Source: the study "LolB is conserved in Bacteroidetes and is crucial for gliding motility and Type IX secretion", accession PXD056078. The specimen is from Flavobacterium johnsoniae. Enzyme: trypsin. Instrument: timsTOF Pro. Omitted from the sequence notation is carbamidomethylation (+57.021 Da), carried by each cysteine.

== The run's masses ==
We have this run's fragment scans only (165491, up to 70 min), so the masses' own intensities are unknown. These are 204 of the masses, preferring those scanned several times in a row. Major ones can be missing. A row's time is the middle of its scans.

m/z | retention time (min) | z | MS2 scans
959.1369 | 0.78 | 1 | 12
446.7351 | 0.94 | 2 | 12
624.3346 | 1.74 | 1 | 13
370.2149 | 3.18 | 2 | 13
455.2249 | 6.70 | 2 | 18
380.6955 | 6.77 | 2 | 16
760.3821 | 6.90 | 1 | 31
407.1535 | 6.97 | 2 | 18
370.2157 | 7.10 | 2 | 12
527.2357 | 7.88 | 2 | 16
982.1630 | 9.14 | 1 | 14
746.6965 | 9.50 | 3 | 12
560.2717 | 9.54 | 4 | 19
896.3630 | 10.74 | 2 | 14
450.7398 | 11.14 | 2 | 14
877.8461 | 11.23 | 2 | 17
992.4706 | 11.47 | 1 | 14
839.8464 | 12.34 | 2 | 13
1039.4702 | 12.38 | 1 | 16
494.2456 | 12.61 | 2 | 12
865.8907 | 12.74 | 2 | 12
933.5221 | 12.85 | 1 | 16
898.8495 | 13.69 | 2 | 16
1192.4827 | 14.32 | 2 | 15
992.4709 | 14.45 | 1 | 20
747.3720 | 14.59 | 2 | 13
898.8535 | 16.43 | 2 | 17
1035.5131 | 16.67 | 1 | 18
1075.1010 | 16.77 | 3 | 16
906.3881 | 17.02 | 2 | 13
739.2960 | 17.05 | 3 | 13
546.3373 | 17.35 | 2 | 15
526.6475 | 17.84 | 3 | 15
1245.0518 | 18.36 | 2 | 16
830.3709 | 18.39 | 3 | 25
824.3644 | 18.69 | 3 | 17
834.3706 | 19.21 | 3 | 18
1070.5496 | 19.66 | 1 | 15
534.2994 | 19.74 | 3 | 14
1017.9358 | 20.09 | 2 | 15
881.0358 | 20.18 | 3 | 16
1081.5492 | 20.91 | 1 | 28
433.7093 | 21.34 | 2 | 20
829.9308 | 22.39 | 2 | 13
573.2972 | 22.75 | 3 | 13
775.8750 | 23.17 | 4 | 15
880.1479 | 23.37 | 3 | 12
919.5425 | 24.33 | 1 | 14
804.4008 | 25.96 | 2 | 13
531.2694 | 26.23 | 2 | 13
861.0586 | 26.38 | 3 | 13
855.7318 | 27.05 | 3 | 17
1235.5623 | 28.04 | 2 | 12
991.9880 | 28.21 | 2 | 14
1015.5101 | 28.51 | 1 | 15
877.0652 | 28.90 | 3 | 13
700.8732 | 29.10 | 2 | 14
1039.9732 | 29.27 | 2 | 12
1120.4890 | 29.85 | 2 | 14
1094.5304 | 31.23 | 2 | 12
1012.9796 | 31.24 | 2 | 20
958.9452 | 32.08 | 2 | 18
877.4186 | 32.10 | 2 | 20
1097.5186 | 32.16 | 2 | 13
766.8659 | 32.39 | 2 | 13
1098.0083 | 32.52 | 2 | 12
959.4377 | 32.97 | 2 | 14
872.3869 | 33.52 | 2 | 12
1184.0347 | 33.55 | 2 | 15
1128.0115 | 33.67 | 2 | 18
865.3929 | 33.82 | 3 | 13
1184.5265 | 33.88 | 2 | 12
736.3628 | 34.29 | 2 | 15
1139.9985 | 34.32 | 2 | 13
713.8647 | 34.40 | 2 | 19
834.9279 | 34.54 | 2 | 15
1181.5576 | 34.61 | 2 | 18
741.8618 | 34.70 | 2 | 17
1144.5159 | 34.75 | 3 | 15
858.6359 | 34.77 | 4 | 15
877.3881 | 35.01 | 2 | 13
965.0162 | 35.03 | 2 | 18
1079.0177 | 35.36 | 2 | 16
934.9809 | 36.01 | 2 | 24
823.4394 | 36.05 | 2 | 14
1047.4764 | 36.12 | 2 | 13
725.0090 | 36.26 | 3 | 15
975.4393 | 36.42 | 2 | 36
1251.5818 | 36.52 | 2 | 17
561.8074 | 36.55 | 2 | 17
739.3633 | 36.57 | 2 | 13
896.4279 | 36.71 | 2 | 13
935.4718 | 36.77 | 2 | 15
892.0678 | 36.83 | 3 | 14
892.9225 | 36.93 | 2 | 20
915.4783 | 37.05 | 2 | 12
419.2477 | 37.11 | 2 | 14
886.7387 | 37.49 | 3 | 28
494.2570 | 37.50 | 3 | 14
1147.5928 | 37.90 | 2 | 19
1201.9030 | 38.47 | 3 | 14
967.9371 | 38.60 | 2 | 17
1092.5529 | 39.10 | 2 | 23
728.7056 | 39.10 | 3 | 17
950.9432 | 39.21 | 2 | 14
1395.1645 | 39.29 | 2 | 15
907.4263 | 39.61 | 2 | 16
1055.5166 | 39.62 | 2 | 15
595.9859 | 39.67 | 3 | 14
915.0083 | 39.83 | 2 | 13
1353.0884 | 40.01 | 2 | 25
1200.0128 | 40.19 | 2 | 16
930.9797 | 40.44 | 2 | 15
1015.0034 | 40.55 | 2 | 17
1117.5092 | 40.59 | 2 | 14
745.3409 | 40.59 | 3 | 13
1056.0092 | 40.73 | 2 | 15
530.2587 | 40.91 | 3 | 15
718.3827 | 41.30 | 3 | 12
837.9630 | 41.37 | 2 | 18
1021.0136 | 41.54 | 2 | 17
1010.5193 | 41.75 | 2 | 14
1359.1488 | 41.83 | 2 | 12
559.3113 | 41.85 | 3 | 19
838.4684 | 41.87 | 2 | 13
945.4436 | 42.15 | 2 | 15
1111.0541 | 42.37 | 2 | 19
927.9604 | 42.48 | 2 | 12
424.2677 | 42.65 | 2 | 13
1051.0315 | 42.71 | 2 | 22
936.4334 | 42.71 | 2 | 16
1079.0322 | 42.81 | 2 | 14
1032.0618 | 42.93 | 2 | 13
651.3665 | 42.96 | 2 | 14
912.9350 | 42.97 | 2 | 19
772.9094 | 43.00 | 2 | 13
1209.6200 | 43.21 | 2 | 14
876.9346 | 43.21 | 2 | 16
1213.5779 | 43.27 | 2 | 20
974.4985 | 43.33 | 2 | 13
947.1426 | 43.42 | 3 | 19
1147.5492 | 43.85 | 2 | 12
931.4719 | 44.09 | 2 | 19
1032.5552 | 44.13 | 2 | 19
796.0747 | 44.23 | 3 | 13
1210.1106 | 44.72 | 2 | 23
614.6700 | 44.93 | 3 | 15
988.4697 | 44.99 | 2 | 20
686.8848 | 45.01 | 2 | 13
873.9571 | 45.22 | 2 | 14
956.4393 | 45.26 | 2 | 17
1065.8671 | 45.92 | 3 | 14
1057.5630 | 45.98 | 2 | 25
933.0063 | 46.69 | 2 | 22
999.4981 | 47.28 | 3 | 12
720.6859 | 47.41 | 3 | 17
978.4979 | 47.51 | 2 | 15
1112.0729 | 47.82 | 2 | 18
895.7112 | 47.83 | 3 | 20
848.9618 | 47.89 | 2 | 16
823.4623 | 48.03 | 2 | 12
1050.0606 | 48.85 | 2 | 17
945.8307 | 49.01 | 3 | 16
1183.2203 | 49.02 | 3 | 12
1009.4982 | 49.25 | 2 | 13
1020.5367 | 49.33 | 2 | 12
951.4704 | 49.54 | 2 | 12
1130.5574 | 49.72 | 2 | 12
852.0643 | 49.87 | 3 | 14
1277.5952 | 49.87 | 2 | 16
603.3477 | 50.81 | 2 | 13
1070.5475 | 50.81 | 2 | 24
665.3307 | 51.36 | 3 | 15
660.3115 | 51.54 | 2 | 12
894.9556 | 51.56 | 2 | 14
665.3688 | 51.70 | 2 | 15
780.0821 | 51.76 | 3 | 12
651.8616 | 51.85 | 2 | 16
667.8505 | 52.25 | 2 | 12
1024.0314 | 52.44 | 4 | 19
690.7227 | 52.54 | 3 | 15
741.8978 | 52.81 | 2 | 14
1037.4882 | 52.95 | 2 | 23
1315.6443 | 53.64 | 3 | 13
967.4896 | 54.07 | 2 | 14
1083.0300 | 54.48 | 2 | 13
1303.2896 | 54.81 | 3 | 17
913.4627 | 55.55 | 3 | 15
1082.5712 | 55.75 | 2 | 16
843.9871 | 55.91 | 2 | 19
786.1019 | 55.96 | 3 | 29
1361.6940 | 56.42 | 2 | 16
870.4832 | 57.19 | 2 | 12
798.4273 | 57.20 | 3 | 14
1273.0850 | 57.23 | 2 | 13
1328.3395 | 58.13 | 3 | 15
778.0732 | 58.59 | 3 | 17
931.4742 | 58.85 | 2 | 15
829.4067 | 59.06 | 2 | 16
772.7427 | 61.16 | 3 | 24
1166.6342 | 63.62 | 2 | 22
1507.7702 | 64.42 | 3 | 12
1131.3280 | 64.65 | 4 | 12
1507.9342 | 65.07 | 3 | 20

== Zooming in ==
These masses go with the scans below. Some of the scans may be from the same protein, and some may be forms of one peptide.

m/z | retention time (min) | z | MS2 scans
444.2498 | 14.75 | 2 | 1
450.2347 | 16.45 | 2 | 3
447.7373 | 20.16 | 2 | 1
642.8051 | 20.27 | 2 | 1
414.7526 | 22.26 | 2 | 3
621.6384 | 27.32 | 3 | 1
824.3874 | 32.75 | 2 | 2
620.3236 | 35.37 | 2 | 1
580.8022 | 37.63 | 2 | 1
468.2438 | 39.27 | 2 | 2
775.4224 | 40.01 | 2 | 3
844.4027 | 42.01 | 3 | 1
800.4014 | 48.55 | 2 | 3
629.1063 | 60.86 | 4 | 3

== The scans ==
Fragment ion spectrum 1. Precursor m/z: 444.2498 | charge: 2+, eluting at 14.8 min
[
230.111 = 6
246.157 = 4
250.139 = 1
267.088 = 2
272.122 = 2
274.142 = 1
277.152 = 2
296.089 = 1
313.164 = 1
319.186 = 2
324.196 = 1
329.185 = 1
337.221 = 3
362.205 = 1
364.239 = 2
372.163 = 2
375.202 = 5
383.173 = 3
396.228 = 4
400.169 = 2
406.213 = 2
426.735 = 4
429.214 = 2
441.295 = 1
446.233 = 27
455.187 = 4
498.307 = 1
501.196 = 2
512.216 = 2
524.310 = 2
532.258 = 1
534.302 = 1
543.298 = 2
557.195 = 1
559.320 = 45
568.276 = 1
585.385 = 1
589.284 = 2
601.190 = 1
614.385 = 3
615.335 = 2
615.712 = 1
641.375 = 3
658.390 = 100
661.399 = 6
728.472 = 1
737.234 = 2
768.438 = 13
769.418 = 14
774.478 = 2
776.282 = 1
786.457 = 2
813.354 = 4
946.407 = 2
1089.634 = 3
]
Peak identities: [(246.16, "y2 +AR"), (375.20, "y3 +E"), (446.23, "y4 +A"), (559.32, "y5 +I"), (658.39, "y6 +V"), (786.46, "y7 +Q"), (230.11, "b2 +TQ"), (329.19, "b3 +V"), (429.21, "y4-NH3"), (768.44, "y7-H2O"), (769.42, "y7-NH3")]
Assignment: TQVIAEAR, 99%
Source protein: RagB/SusD domain protein (Fjoh_2432, A5FH57)

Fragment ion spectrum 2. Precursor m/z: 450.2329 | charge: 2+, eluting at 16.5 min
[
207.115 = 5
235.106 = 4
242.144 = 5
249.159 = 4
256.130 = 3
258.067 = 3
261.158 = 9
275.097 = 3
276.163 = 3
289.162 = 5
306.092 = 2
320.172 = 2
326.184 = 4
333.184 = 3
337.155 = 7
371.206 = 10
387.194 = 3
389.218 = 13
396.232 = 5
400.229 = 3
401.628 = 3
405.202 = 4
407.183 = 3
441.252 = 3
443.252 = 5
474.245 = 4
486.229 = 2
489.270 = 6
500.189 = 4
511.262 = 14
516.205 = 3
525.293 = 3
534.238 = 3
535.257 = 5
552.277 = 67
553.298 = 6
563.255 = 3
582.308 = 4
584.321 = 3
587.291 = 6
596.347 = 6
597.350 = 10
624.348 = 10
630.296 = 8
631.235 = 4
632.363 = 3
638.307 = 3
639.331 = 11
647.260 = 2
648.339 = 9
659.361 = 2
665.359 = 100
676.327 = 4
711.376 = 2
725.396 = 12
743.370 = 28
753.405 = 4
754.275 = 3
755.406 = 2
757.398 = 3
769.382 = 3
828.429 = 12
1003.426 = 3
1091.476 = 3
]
Peak identities: [(261.16, "y2 +NK"), (389.22, "y3 +Q"), (552.28, "y4 +Y"), (665.36, "y5 +L"), (333.18, "y5++"), (828.43, "y6 +Y"), (235.11, "b2 +AY"), (511.26, "b4 +LY"), (371.21, "y3-H2O"), (535.26, "y4-NH3"), (648.34, "y5-NH3"), (207.12, "a2")]
Assignment: AYLYQNK, 99%
Source protein: RagB/SusD domain protein (Fjoh_2432, A5FH57)

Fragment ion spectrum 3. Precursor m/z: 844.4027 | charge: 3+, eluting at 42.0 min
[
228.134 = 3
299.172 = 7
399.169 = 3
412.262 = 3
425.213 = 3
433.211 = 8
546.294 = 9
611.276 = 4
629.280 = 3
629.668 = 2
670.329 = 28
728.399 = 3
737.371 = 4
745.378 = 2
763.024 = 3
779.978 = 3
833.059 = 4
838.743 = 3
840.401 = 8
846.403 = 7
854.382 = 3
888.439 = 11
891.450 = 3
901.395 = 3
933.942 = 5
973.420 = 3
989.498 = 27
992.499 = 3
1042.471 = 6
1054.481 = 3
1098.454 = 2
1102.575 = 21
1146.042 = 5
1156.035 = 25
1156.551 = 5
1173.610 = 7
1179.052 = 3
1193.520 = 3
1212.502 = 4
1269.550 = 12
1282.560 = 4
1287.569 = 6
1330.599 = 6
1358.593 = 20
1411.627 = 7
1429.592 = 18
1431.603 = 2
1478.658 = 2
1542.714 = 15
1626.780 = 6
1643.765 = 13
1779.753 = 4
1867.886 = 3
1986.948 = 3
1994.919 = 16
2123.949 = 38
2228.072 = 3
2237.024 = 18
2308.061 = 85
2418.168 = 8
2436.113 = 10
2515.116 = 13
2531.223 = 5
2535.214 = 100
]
Peak identities: [(433.21, "y3 +EER"), (546.29, "y4 +L"), (888.44, "y7 +DNI"), (989.50, "y8 +T"), (1102.58, "y9 +L"), (1173.61, "y10 +A"), (745.38, "y14++"), (1042.47, "b10"), (1287.57, "b13 +TSG"), (1358.59, "b14 +A"), (1542.71, "b16 +AL"), (1643.77, "b17 +T"), (2228.07, "b22"), (1179.05, "b23++ +E"), (1269.55, "b13-H2O"), (1411.63, "b15-H2O"), (1330.60, "a14"), (838.74, "parent-NH3+++")]
Assignment: AFGDTNHDIATSGAALTDNILEER, 90%
Source protein: RagB/SusD domain protein (Fjoh_2432, A5FH57)

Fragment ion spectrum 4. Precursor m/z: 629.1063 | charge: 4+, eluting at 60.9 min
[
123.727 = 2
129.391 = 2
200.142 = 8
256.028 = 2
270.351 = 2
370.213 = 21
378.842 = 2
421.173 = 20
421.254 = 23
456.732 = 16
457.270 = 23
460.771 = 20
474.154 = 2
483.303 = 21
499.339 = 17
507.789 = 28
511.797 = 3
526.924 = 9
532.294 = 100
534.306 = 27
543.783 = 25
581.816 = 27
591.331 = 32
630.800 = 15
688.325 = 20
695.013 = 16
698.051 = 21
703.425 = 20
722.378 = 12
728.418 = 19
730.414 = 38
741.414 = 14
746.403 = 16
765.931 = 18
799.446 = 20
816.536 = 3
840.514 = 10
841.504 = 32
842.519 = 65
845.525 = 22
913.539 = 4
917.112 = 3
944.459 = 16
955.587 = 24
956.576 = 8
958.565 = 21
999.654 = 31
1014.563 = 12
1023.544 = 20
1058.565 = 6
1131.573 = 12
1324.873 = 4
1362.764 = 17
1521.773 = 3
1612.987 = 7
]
Peak identities: none made
Assignment: not identified

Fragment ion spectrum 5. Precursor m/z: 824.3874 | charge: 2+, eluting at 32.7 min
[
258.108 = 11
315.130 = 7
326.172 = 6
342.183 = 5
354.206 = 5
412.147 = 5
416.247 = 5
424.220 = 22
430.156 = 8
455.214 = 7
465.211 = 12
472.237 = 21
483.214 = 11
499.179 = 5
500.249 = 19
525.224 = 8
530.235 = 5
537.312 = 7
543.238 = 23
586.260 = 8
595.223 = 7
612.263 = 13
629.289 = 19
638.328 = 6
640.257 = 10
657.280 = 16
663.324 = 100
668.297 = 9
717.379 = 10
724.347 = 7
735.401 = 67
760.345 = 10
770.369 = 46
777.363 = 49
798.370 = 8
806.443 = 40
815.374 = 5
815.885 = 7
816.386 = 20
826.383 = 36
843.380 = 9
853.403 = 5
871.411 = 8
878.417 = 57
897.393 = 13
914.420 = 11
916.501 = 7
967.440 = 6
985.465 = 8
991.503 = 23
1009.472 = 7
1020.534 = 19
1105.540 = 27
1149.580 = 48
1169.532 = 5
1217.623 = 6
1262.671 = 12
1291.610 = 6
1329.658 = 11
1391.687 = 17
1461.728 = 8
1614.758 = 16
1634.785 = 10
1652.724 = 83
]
Peak identities: [(663.32, "y5"), (777.36, "y6 +N"), (878.42, "y7 +T"), (991.50, "y8 +L"), (1105.54, "y9 +N"), (1461.73, "y13"), (258.11, "b3 +DAA"), (315.13, "b4 +G"), (430.16, "b5 +D"), (543.24, "b6 +L"), (657.28, "b7 +N"), (770.37, "b8 +L"), (871.41, "b9 +T"), (985.47, "b10 +N"), (760.35, "y6-NH3"), (412.15, "b5-H2O"), (525.22, "b6-H2O"), (640.26, "b7-NH3"), (853.40, "b9-H2O"), (967.44, "b10-H2O"), (815.37, "parent-H2O++"), (815.89, "parent-NH3++")]
Assignment: DAAGDLNLTNPNNYR, 99%
Source protein: RagB/SusD domain protein (Fjoh_2432, A5FH57)
Looks chimeric with: GTNNLEDVAPTIYNK (2+), giving y3 424.22, b5 500.25, b6 629.29, y6 735.40, y7 806.44, b8 843.38, b9 914.42, y9 1020.53, y10 1149.58, y11 1262.67

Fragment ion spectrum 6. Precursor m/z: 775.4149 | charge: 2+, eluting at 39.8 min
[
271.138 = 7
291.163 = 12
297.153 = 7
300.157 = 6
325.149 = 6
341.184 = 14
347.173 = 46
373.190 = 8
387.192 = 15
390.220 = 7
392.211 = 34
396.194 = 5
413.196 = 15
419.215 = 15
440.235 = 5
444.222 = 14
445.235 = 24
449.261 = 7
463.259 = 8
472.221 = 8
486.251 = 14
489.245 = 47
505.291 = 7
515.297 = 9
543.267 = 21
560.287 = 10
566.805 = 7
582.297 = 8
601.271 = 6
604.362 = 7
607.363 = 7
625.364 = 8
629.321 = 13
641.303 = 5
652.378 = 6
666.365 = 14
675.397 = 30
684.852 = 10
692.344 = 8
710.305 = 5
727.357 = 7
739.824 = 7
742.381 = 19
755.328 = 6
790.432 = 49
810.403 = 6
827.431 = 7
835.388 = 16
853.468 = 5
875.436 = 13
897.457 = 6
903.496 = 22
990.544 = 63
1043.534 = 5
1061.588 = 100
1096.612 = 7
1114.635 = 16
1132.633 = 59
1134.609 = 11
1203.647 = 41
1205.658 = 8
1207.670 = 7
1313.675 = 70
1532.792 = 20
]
Peak identities: [(291.16, "y3 +SGK"), (392.21, "y4 +T"), (505.29, "y5 +I"), (604.36, "y6 +V"), (675.40, "y7 +A"), (790.43, "y8 +D"), (990.54, "y10 +SL"), (1061.59, "y11 +A"), (1132.63, "y12 +A"), (566.81, "y12++"), (1203.65, "y13 +A"), (666.37, "y14++ +Q"), (347.17, "b3 +FAQ"), (489.25, "b5 +AA"), (560.29, "b6 +A"), (875.44, "b9 +SLD"), (472.22, "b5-NH3"), (543.27, "b6-NH3"), (742.38, "b8-H2O"), (271.14, "AQA internal"), (300.16, "LDA internal")]
Assignment: FAQAAASLDAVITSGK, 99%
Source protein: RagB/SusD domain protein (Fjoh_2432, A5FH57)

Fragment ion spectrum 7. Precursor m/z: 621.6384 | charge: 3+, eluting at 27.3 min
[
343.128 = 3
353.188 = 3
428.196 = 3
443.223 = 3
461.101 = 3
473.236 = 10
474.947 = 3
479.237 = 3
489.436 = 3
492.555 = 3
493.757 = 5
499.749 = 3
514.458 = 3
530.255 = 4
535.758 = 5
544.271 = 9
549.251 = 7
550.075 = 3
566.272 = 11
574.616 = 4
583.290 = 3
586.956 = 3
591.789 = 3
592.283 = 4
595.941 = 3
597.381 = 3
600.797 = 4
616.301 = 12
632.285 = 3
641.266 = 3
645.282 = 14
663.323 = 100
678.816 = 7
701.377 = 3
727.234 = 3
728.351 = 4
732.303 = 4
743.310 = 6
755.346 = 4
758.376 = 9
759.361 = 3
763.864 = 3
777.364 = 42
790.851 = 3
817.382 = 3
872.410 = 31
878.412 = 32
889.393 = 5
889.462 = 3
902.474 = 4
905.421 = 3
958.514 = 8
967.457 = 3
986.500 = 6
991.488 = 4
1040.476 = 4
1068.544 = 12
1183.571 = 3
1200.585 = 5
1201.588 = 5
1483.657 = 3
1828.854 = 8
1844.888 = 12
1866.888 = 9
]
Relative to scan 5, this peptide measures about 215.13 Da heavier. The peaks in common include scan 5's y5, y6, y7 and y8. Moved by the same mass: scan 5's b3 to 473.24 (b5 here), b4 to 530.26 (b6 here), b5 to 645.28 (b7 here), b6 to 758.38 (b8 here), b7 to 872.41 (b9 here).
Peak identities: [(566.27, "y4"), (663.32, "y5 +P"), (777.36, "y6 +N"), (878.41, "y7 +T"), (991.49, "y8 +L"), (473.24, "b5"), (530.26, "b6 +G"), (645.28, "b7 +D"), (758.38, "b8 +L"), (872.41, "b9 +N"), (1200.59, "b12 +LTN"), (600.80, "b12++"), (544.27, "y9-H2O++"), (1201.59, "y10-NH3"), (428.20, "b9-NH3++"), (1068.54, "b11-H2O"), (1183.57, "b12-NH3"), (591.79, "b12-H2O++"), (592.28, "b12-NH3++"), (443.22, "NLTN internal")]
Assignment: SKDAAGDLNLTNPNNYR, 99%
Source protein: RagB/SusD domain protein (Fjoh_2432, A5FH57)

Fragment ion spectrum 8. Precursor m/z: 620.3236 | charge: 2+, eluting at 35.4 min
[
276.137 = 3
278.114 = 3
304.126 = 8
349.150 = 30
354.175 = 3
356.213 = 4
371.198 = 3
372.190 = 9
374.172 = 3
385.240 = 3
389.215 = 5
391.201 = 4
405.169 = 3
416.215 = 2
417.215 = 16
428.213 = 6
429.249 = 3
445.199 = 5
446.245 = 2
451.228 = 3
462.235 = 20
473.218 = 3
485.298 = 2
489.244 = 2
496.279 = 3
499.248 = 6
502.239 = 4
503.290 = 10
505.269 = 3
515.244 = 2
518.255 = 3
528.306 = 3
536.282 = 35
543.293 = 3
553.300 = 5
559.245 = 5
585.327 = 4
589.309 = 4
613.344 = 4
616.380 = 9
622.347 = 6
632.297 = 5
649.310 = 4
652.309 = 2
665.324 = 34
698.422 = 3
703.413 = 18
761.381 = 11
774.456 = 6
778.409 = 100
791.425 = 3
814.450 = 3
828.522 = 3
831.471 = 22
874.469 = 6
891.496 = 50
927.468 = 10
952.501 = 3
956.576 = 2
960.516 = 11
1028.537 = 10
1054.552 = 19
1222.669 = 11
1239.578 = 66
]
Peak identities: [(389.22, "y3 +QNK"), (536.28, "y4 +F"), (665.32, "y5 +E"), (778.41, "y6 +L"), (891.50, "y7 +I"), (446.25, "y7++"), (1054.55, "y8 +Y"), (349.15, "b3 +ANY"), (462.24, "b4 +I"), (372.19, "y3-NH3"), (761.38, "y6-NH3"), (874.47, "y7-NH3"), (278.11, "NY internal")]
Assignment: ANYILEFQNK, 99%
Source protein: RagB/SusD domain protein (Fjoh_2432, A5FH57)

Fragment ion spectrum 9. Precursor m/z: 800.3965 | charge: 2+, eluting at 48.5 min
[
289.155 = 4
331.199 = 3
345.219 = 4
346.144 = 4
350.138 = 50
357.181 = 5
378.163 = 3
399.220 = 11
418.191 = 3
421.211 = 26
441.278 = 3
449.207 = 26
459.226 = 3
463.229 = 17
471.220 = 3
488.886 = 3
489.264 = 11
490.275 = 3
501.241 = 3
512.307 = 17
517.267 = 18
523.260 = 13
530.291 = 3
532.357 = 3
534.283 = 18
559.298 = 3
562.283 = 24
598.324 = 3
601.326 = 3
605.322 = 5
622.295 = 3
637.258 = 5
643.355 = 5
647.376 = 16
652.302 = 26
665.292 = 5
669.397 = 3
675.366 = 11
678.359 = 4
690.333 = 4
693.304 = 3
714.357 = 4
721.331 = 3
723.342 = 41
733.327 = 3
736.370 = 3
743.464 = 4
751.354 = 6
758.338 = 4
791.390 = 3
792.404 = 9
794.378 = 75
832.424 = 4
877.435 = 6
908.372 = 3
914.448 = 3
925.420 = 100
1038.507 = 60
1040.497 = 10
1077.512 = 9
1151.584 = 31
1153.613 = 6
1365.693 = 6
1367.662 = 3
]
Peak identities: [(523.26, "y4"), (652.30, "y5 +E"), (723.34, "y6 +A"), (794.38, "y7 +A"), (925.42, "y8 +M"), (1038.51, "y9 +L"), (1151.58, "y10 +L"), (1365.69, "y12 +DV"), (350.14, "b3 +YAD"), (449.21, "b4 +V"), (562.28, "b5 +L"), (675.37, "b6 +L"), (877.44, "b8 +MA"), (1077.51, "b10 +AE"), (647.38, "a6"), (791.39, "parent-H2O++"), (399.22, "ADVL internal")]
Assignment: YADVLLMAAEAYNR, 99%
Source protein: RagB/SusD domain protein (Fjoh_2432, A5FH57)

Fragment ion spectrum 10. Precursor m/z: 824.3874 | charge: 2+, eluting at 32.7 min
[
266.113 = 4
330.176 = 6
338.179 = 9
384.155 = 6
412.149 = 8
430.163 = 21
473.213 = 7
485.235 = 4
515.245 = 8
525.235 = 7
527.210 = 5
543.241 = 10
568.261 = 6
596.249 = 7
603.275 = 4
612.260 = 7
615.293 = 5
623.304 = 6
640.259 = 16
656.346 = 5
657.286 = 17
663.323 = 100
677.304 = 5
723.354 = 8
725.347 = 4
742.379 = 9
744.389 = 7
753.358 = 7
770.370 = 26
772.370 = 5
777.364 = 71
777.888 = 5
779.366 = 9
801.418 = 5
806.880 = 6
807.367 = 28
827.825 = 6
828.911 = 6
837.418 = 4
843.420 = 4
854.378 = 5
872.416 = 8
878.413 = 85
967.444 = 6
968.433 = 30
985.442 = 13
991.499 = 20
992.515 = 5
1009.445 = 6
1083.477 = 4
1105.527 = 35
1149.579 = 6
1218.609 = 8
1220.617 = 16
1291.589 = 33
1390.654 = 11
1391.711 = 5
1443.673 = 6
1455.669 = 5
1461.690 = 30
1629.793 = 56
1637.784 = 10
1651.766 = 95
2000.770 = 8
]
Same precursor as scan 5 and at about the same time. Shared peaks include scan 5's b6, b7, b8, y5, y6, y7, y8 and y9.
Peak identities: [(338.18, "y2 +YR"), (663.32, "y5 +PNN"), (777.36, "y6 +N"), (878.41, "y7 +T"), (991.50, "y8 +L"), (1105.53, "y9 +N"), (1218.61, "y10 +L"), (1390.65, "y12 +GD"), (1461.69, "y13 +A"), (430.16, "b5"), (543.24, "b6 +L"), (657.29, "b7 +N"), (770.37, "b8 +L"), (985.44, "b10 +TN"), (1443.67, "y13-H2O"), (412.15, "b5-H2O"), (525.24, "b6-H2O"), (640.26, "b7-NH3"), (854.38, "b9-NH3"), (967.44, "b10-H2O"), (968.43, "b10-NH3"), (1455.67, "b14-H2O"), (515.25, "a6")]
Assignment: DAAGDLNLTNPNNYR, 99%
Source protein: RagB/SusD domain protein (Fjoh_2432, A5FH57)

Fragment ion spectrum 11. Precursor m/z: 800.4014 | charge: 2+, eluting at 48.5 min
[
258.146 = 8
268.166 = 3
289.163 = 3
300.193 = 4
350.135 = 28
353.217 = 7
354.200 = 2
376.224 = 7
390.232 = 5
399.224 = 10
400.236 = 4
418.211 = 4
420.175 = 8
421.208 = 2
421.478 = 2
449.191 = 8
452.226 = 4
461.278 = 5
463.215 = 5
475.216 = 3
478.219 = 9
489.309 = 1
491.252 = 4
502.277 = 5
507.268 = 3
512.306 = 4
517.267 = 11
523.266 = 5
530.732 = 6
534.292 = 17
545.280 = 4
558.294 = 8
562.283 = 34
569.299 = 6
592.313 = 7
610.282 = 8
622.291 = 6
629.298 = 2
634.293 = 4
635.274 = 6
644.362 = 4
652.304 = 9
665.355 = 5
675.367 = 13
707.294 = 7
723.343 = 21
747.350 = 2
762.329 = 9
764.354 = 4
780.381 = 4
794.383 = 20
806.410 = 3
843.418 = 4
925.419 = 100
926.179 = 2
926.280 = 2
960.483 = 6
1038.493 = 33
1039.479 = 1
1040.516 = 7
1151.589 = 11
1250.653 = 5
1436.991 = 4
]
Same precursor as scan 9 and at about the same time. Recurring here: that scan's b6, y4, y5, y6, y7, y8, y9 and y10.
Peak identities: [(289.16, "y2 +NR"), (452.23, "y3 +Y"), (523.27, "y4 +A"), (652.30, "y5 +E"), (723.34, "y6 +A"), (794.38, "y7 +A"), (925.42, "y8 +M"), (463.22, "y8++"), (1038.49, "y9 +L"), (1151.59, "y10 +L"), (1250.65, "y11 +V"), (350.14, "b3 +YAD"), (562.28, "b5 +VL"), (675.37, "b6 +L"), (806.41, "b7 +M"), (634.29, "y5-H2O"), (635.27, "y5-NH3"), (534.29, "a5"), (399.22, "ADVL internal")]
Assignment: YADVLLMAAEAYNR, 99%
Source protein: RagB/SusD domain protein (Fjoh_2432, A5FH57)

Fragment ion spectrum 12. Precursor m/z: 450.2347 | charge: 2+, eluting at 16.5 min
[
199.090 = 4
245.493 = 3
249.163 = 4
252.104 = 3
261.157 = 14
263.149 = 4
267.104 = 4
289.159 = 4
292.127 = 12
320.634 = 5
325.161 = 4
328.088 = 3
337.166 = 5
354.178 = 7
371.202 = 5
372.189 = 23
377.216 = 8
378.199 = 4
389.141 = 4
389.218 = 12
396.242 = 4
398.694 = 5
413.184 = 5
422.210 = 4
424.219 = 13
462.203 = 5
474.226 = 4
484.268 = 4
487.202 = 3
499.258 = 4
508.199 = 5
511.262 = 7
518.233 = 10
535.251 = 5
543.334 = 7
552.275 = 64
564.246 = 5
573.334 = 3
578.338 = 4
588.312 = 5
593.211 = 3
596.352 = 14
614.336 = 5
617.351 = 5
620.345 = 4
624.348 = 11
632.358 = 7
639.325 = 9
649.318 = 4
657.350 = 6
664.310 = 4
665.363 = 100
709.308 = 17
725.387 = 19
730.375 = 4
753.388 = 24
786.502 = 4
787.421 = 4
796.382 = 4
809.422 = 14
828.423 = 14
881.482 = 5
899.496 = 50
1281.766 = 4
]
The same precursor as scan 2 and at about the same time. Shared peaks include that scan's b4, y2, y3, y4, y5 and y6.
Peak identities: [(261.16, "y2 +NK"), (389.22, "y3 +Q"), (552.28, "y4 +Y"), (665.36, "y5 +L"), (828.42, "y6 +Y"), (511.26, "b4"), (639.33, "b5 +Q"), (372.19, "y3-NH3"), (535.25, "y4-NH3")]
Assignment: AYLYQNK, 99%
Source protein: RagB/SusD domain protein (Fjoh_2432, A5FH57)

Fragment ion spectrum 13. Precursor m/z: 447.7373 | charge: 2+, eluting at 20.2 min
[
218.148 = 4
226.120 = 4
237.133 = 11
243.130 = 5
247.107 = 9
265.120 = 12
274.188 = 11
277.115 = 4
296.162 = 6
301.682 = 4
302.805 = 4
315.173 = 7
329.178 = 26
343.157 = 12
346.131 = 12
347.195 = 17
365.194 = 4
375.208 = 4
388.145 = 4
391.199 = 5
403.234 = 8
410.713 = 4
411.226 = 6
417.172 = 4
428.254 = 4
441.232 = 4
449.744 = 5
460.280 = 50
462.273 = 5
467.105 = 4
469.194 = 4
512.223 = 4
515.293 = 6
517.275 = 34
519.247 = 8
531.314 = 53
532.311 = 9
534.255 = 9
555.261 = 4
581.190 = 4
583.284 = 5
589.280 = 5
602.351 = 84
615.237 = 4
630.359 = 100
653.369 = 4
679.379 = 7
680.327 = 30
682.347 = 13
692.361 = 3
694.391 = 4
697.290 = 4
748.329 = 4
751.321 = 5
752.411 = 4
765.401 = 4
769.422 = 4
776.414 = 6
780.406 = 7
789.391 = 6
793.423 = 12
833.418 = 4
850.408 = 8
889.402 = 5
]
Peak identities: [(274.19, "y2 +VR"), (403.23, "y3 +E"), (517.28, "y4 +N"), (630.36, "y5 +L"), (793.42, "y6 +Y"), (265.12, "b2 +TY"), (247.11, "b2-H2O"), (391.20, "YLN internal")]
Assignment: TYLNEVR, 85%; or another sequence or form, 15%
Source protein: RagB/SusD domain protein (Fjoh_2432, A5FH57)

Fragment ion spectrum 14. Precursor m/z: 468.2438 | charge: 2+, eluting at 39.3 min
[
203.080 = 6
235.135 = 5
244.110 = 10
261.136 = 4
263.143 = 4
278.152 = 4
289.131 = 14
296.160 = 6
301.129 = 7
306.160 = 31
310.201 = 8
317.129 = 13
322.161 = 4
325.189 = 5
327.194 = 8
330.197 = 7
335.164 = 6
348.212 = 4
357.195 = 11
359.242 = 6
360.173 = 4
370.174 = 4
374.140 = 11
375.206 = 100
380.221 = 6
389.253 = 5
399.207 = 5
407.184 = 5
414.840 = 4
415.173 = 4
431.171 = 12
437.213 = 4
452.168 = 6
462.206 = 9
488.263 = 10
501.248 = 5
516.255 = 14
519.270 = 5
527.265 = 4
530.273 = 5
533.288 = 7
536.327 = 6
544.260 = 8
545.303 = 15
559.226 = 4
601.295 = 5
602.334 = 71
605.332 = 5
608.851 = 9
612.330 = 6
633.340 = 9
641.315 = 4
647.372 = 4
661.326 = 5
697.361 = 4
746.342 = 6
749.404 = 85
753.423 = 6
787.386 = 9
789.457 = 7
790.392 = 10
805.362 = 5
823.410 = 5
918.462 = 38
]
Peak identities: [(278.15, "y2 +MK"), (375.21, "y3 +P"), (545.30, "y5 +GI"), (602.33, "y6 +G"), (749.40, "y7 +F"), (357.20, "y3-H2O"), (306.16, "a2"), (325.19, "GGIP internal"), (399.21, "GIPM internal")]
Assignment: WFGGIPMK, 99%
Source protein: RagB/SusD domain protein (Fjoh_2432, A5FH57)

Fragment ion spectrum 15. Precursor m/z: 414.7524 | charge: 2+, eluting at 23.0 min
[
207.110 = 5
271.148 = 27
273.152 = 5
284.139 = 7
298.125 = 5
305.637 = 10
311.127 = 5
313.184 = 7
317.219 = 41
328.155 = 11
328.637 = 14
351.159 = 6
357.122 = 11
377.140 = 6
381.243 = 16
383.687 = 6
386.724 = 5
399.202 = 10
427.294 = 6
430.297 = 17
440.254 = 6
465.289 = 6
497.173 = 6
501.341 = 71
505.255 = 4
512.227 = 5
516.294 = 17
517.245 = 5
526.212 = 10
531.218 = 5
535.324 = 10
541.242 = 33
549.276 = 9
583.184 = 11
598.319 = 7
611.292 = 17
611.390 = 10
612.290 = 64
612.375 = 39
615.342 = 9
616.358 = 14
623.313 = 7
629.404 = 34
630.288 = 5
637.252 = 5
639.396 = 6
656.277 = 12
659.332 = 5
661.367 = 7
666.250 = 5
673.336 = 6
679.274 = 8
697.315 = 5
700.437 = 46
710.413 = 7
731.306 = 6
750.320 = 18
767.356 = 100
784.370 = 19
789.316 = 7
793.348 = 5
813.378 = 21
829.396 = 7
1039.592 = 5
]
Peak identities: [(317.22, "y3 +LGK"), (430.30, "y4 +L"), (501.34, "y5 +A"), (629.40, "y6 +Q"), (700.44, "y7 +A"), (328.16, "b4"), (399.20, "b5 +A"), (612.38, "y6-NH3")]
Assignment: GAAQALLGK, 99%
Source protein: RagB/SusD domain protein (Fjoh_2432, A5FH57)

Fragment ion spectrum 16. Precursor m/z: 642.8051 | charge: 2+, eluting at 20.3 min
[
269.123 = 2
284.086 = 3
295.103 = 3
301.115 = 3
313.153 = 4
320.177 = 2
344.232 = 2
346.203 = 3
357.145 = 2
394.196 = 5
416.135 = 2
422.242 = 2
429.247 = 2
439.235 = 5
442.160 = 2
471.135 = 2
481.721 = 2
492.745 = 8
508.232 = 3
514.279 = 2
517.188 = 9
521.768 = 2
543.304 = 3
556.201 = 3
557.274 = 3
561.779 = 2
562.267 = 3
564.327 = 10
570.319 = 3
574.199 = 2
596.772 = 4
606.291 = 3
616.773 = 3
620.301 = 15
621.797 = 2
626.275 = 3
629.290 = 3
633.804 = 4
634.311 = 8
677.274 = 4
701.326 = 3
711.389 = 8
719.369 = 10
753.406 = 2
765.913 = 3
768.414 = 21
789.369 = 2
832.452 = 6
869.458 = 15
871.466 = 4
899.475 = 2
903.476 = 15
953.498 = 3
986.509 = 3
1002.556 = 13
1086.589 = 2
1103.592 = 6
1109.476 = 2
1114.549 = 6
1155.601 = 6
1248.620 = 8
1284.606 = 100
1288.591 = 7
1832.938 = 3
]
Peak identities: [(564.33, "y4"), (711.39, "y5 +F"), (768.41, "y6 +G"), (869.46, "y7 +T"), (492.75, "y8++ +D"), (557.27, "y9++ +E"), (301.12, "b3 +GNE"), (416.14, "b4 +D"), (517.19, "b5 +T"), (574.20, "b6 +G"), (284.09, "b3-NH3"), (556.20, "b6-H2O"), (633.80, "parent-H2O++")]
Assignment: GNEDTGFFNRK, 99%
Source protein: RagB/SusD domain protein (Fjoh_2432, A5FH57)

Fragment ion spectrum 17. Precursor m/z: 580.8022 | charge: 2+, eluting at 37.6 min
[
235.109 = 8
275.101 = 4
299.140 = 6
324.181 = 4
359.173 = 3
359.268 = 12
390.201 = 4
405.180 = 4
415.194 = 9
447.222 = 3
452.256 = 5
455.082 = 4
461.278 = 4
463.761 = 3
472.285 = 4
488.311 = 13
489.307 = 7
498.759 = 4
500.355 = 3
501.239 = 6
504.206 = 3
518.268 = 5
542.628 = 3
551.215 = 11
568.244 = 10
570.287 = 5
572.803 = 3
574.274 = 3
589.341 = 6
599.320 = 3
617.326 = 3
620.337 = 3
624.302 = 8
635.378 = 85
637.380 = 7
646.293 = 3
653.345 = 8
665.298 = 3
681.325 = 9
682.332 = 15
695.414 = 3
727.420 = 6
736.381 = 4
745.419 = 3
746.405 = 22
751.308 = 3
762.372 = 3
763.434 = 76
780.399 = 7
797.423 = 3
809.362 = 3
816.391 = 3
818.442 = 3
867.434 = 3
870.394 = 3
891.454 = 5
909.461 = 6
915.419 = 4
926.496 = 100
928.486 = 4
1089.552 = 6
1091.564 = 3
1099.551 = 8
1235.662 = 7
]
Peak identities: [(359.27, "y3 +LVK"), (488.31, "y4 +E"), (635.38, "y5 +F"), (763.43, "y6 +Q"), (926.50, "y7 +Y"), (463.76, "y7++"), (1089.55, "y8 +Y"), (235.11, "b2 +AY"), (915.42, "b7"), (745.42, "y6-H2O"), (746.41, "y6-NH3"), (909.46, "y7-NH3"), (390.20, "FEL internal"), (405.18, "QFE internal"), (568.24, "YQFE internal")]
Assignment: AYYQFELVK, 99%
Source protein: RagB/SusD domain protein (Fjoh_2432, A5FH57)

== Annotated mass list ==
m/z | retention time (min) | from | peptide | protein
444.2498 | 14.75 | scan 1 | TQVIAEAR | RagB/SusD domain protein (A5FH57)
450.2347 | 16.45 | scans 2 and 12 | AYLYQNK | RagB/SusD domain protein (A5FH57)
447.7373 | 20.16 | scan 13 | TYLNEVR | RagB/SusD domain protein (A5FH57)
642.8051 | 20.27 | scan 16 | GNEDTGFFNRK | RagB/SusD domain protein (A5FH57)
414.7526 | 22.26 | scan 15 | GAAQALLGK | RagB/SusD domain protein (A5FH57)
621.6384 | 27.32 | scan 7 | SKDAAGDLNLTNPNNYR | RagB/SusD domain protein (A5FH57)
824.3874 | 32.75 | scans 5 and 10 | DAAGDLNLTNPNNYR | RagB/SusD domain protein (A5FH57)
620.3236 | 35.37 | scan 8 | ANYILEFQNK | RagB/SusD domain protein (A5FH57)
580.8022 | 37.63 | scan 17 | AYYQFELVK | RagB/SusD domain protein (A5FH57)
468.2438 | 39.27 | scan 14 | WFGGIPMK | RagB/SusD domain protein (A5FH57)
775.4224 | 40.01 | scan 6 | FAQAAASLDAVITSGK | RagB/SusD domain protein (A5FH57)
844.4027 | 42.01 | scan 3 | AFGDTNHDIATSGAALTDNILEER | RagB/SusD domain protein (A5FH57)
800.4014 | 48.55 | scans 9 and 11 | YADVLLMAAEAYNR | RagB/SusD domain protein (A5FH57)
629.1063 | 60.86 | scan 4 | unknown | -

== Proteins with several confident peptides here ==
- Scans 1, 2, 3, 5, 6, 7, 8, 9, 10, 11, 12, 13, 14, 15, 16 and 17: 13 peptides of RagB/SusD domain protein (Fjoh_2432, A5FH57). These scans cover residues 117-126, 133-140, 144-160, 209-240, 352-362, 369-385, 389-402, 412-418 and 421-444 of its 499 residues.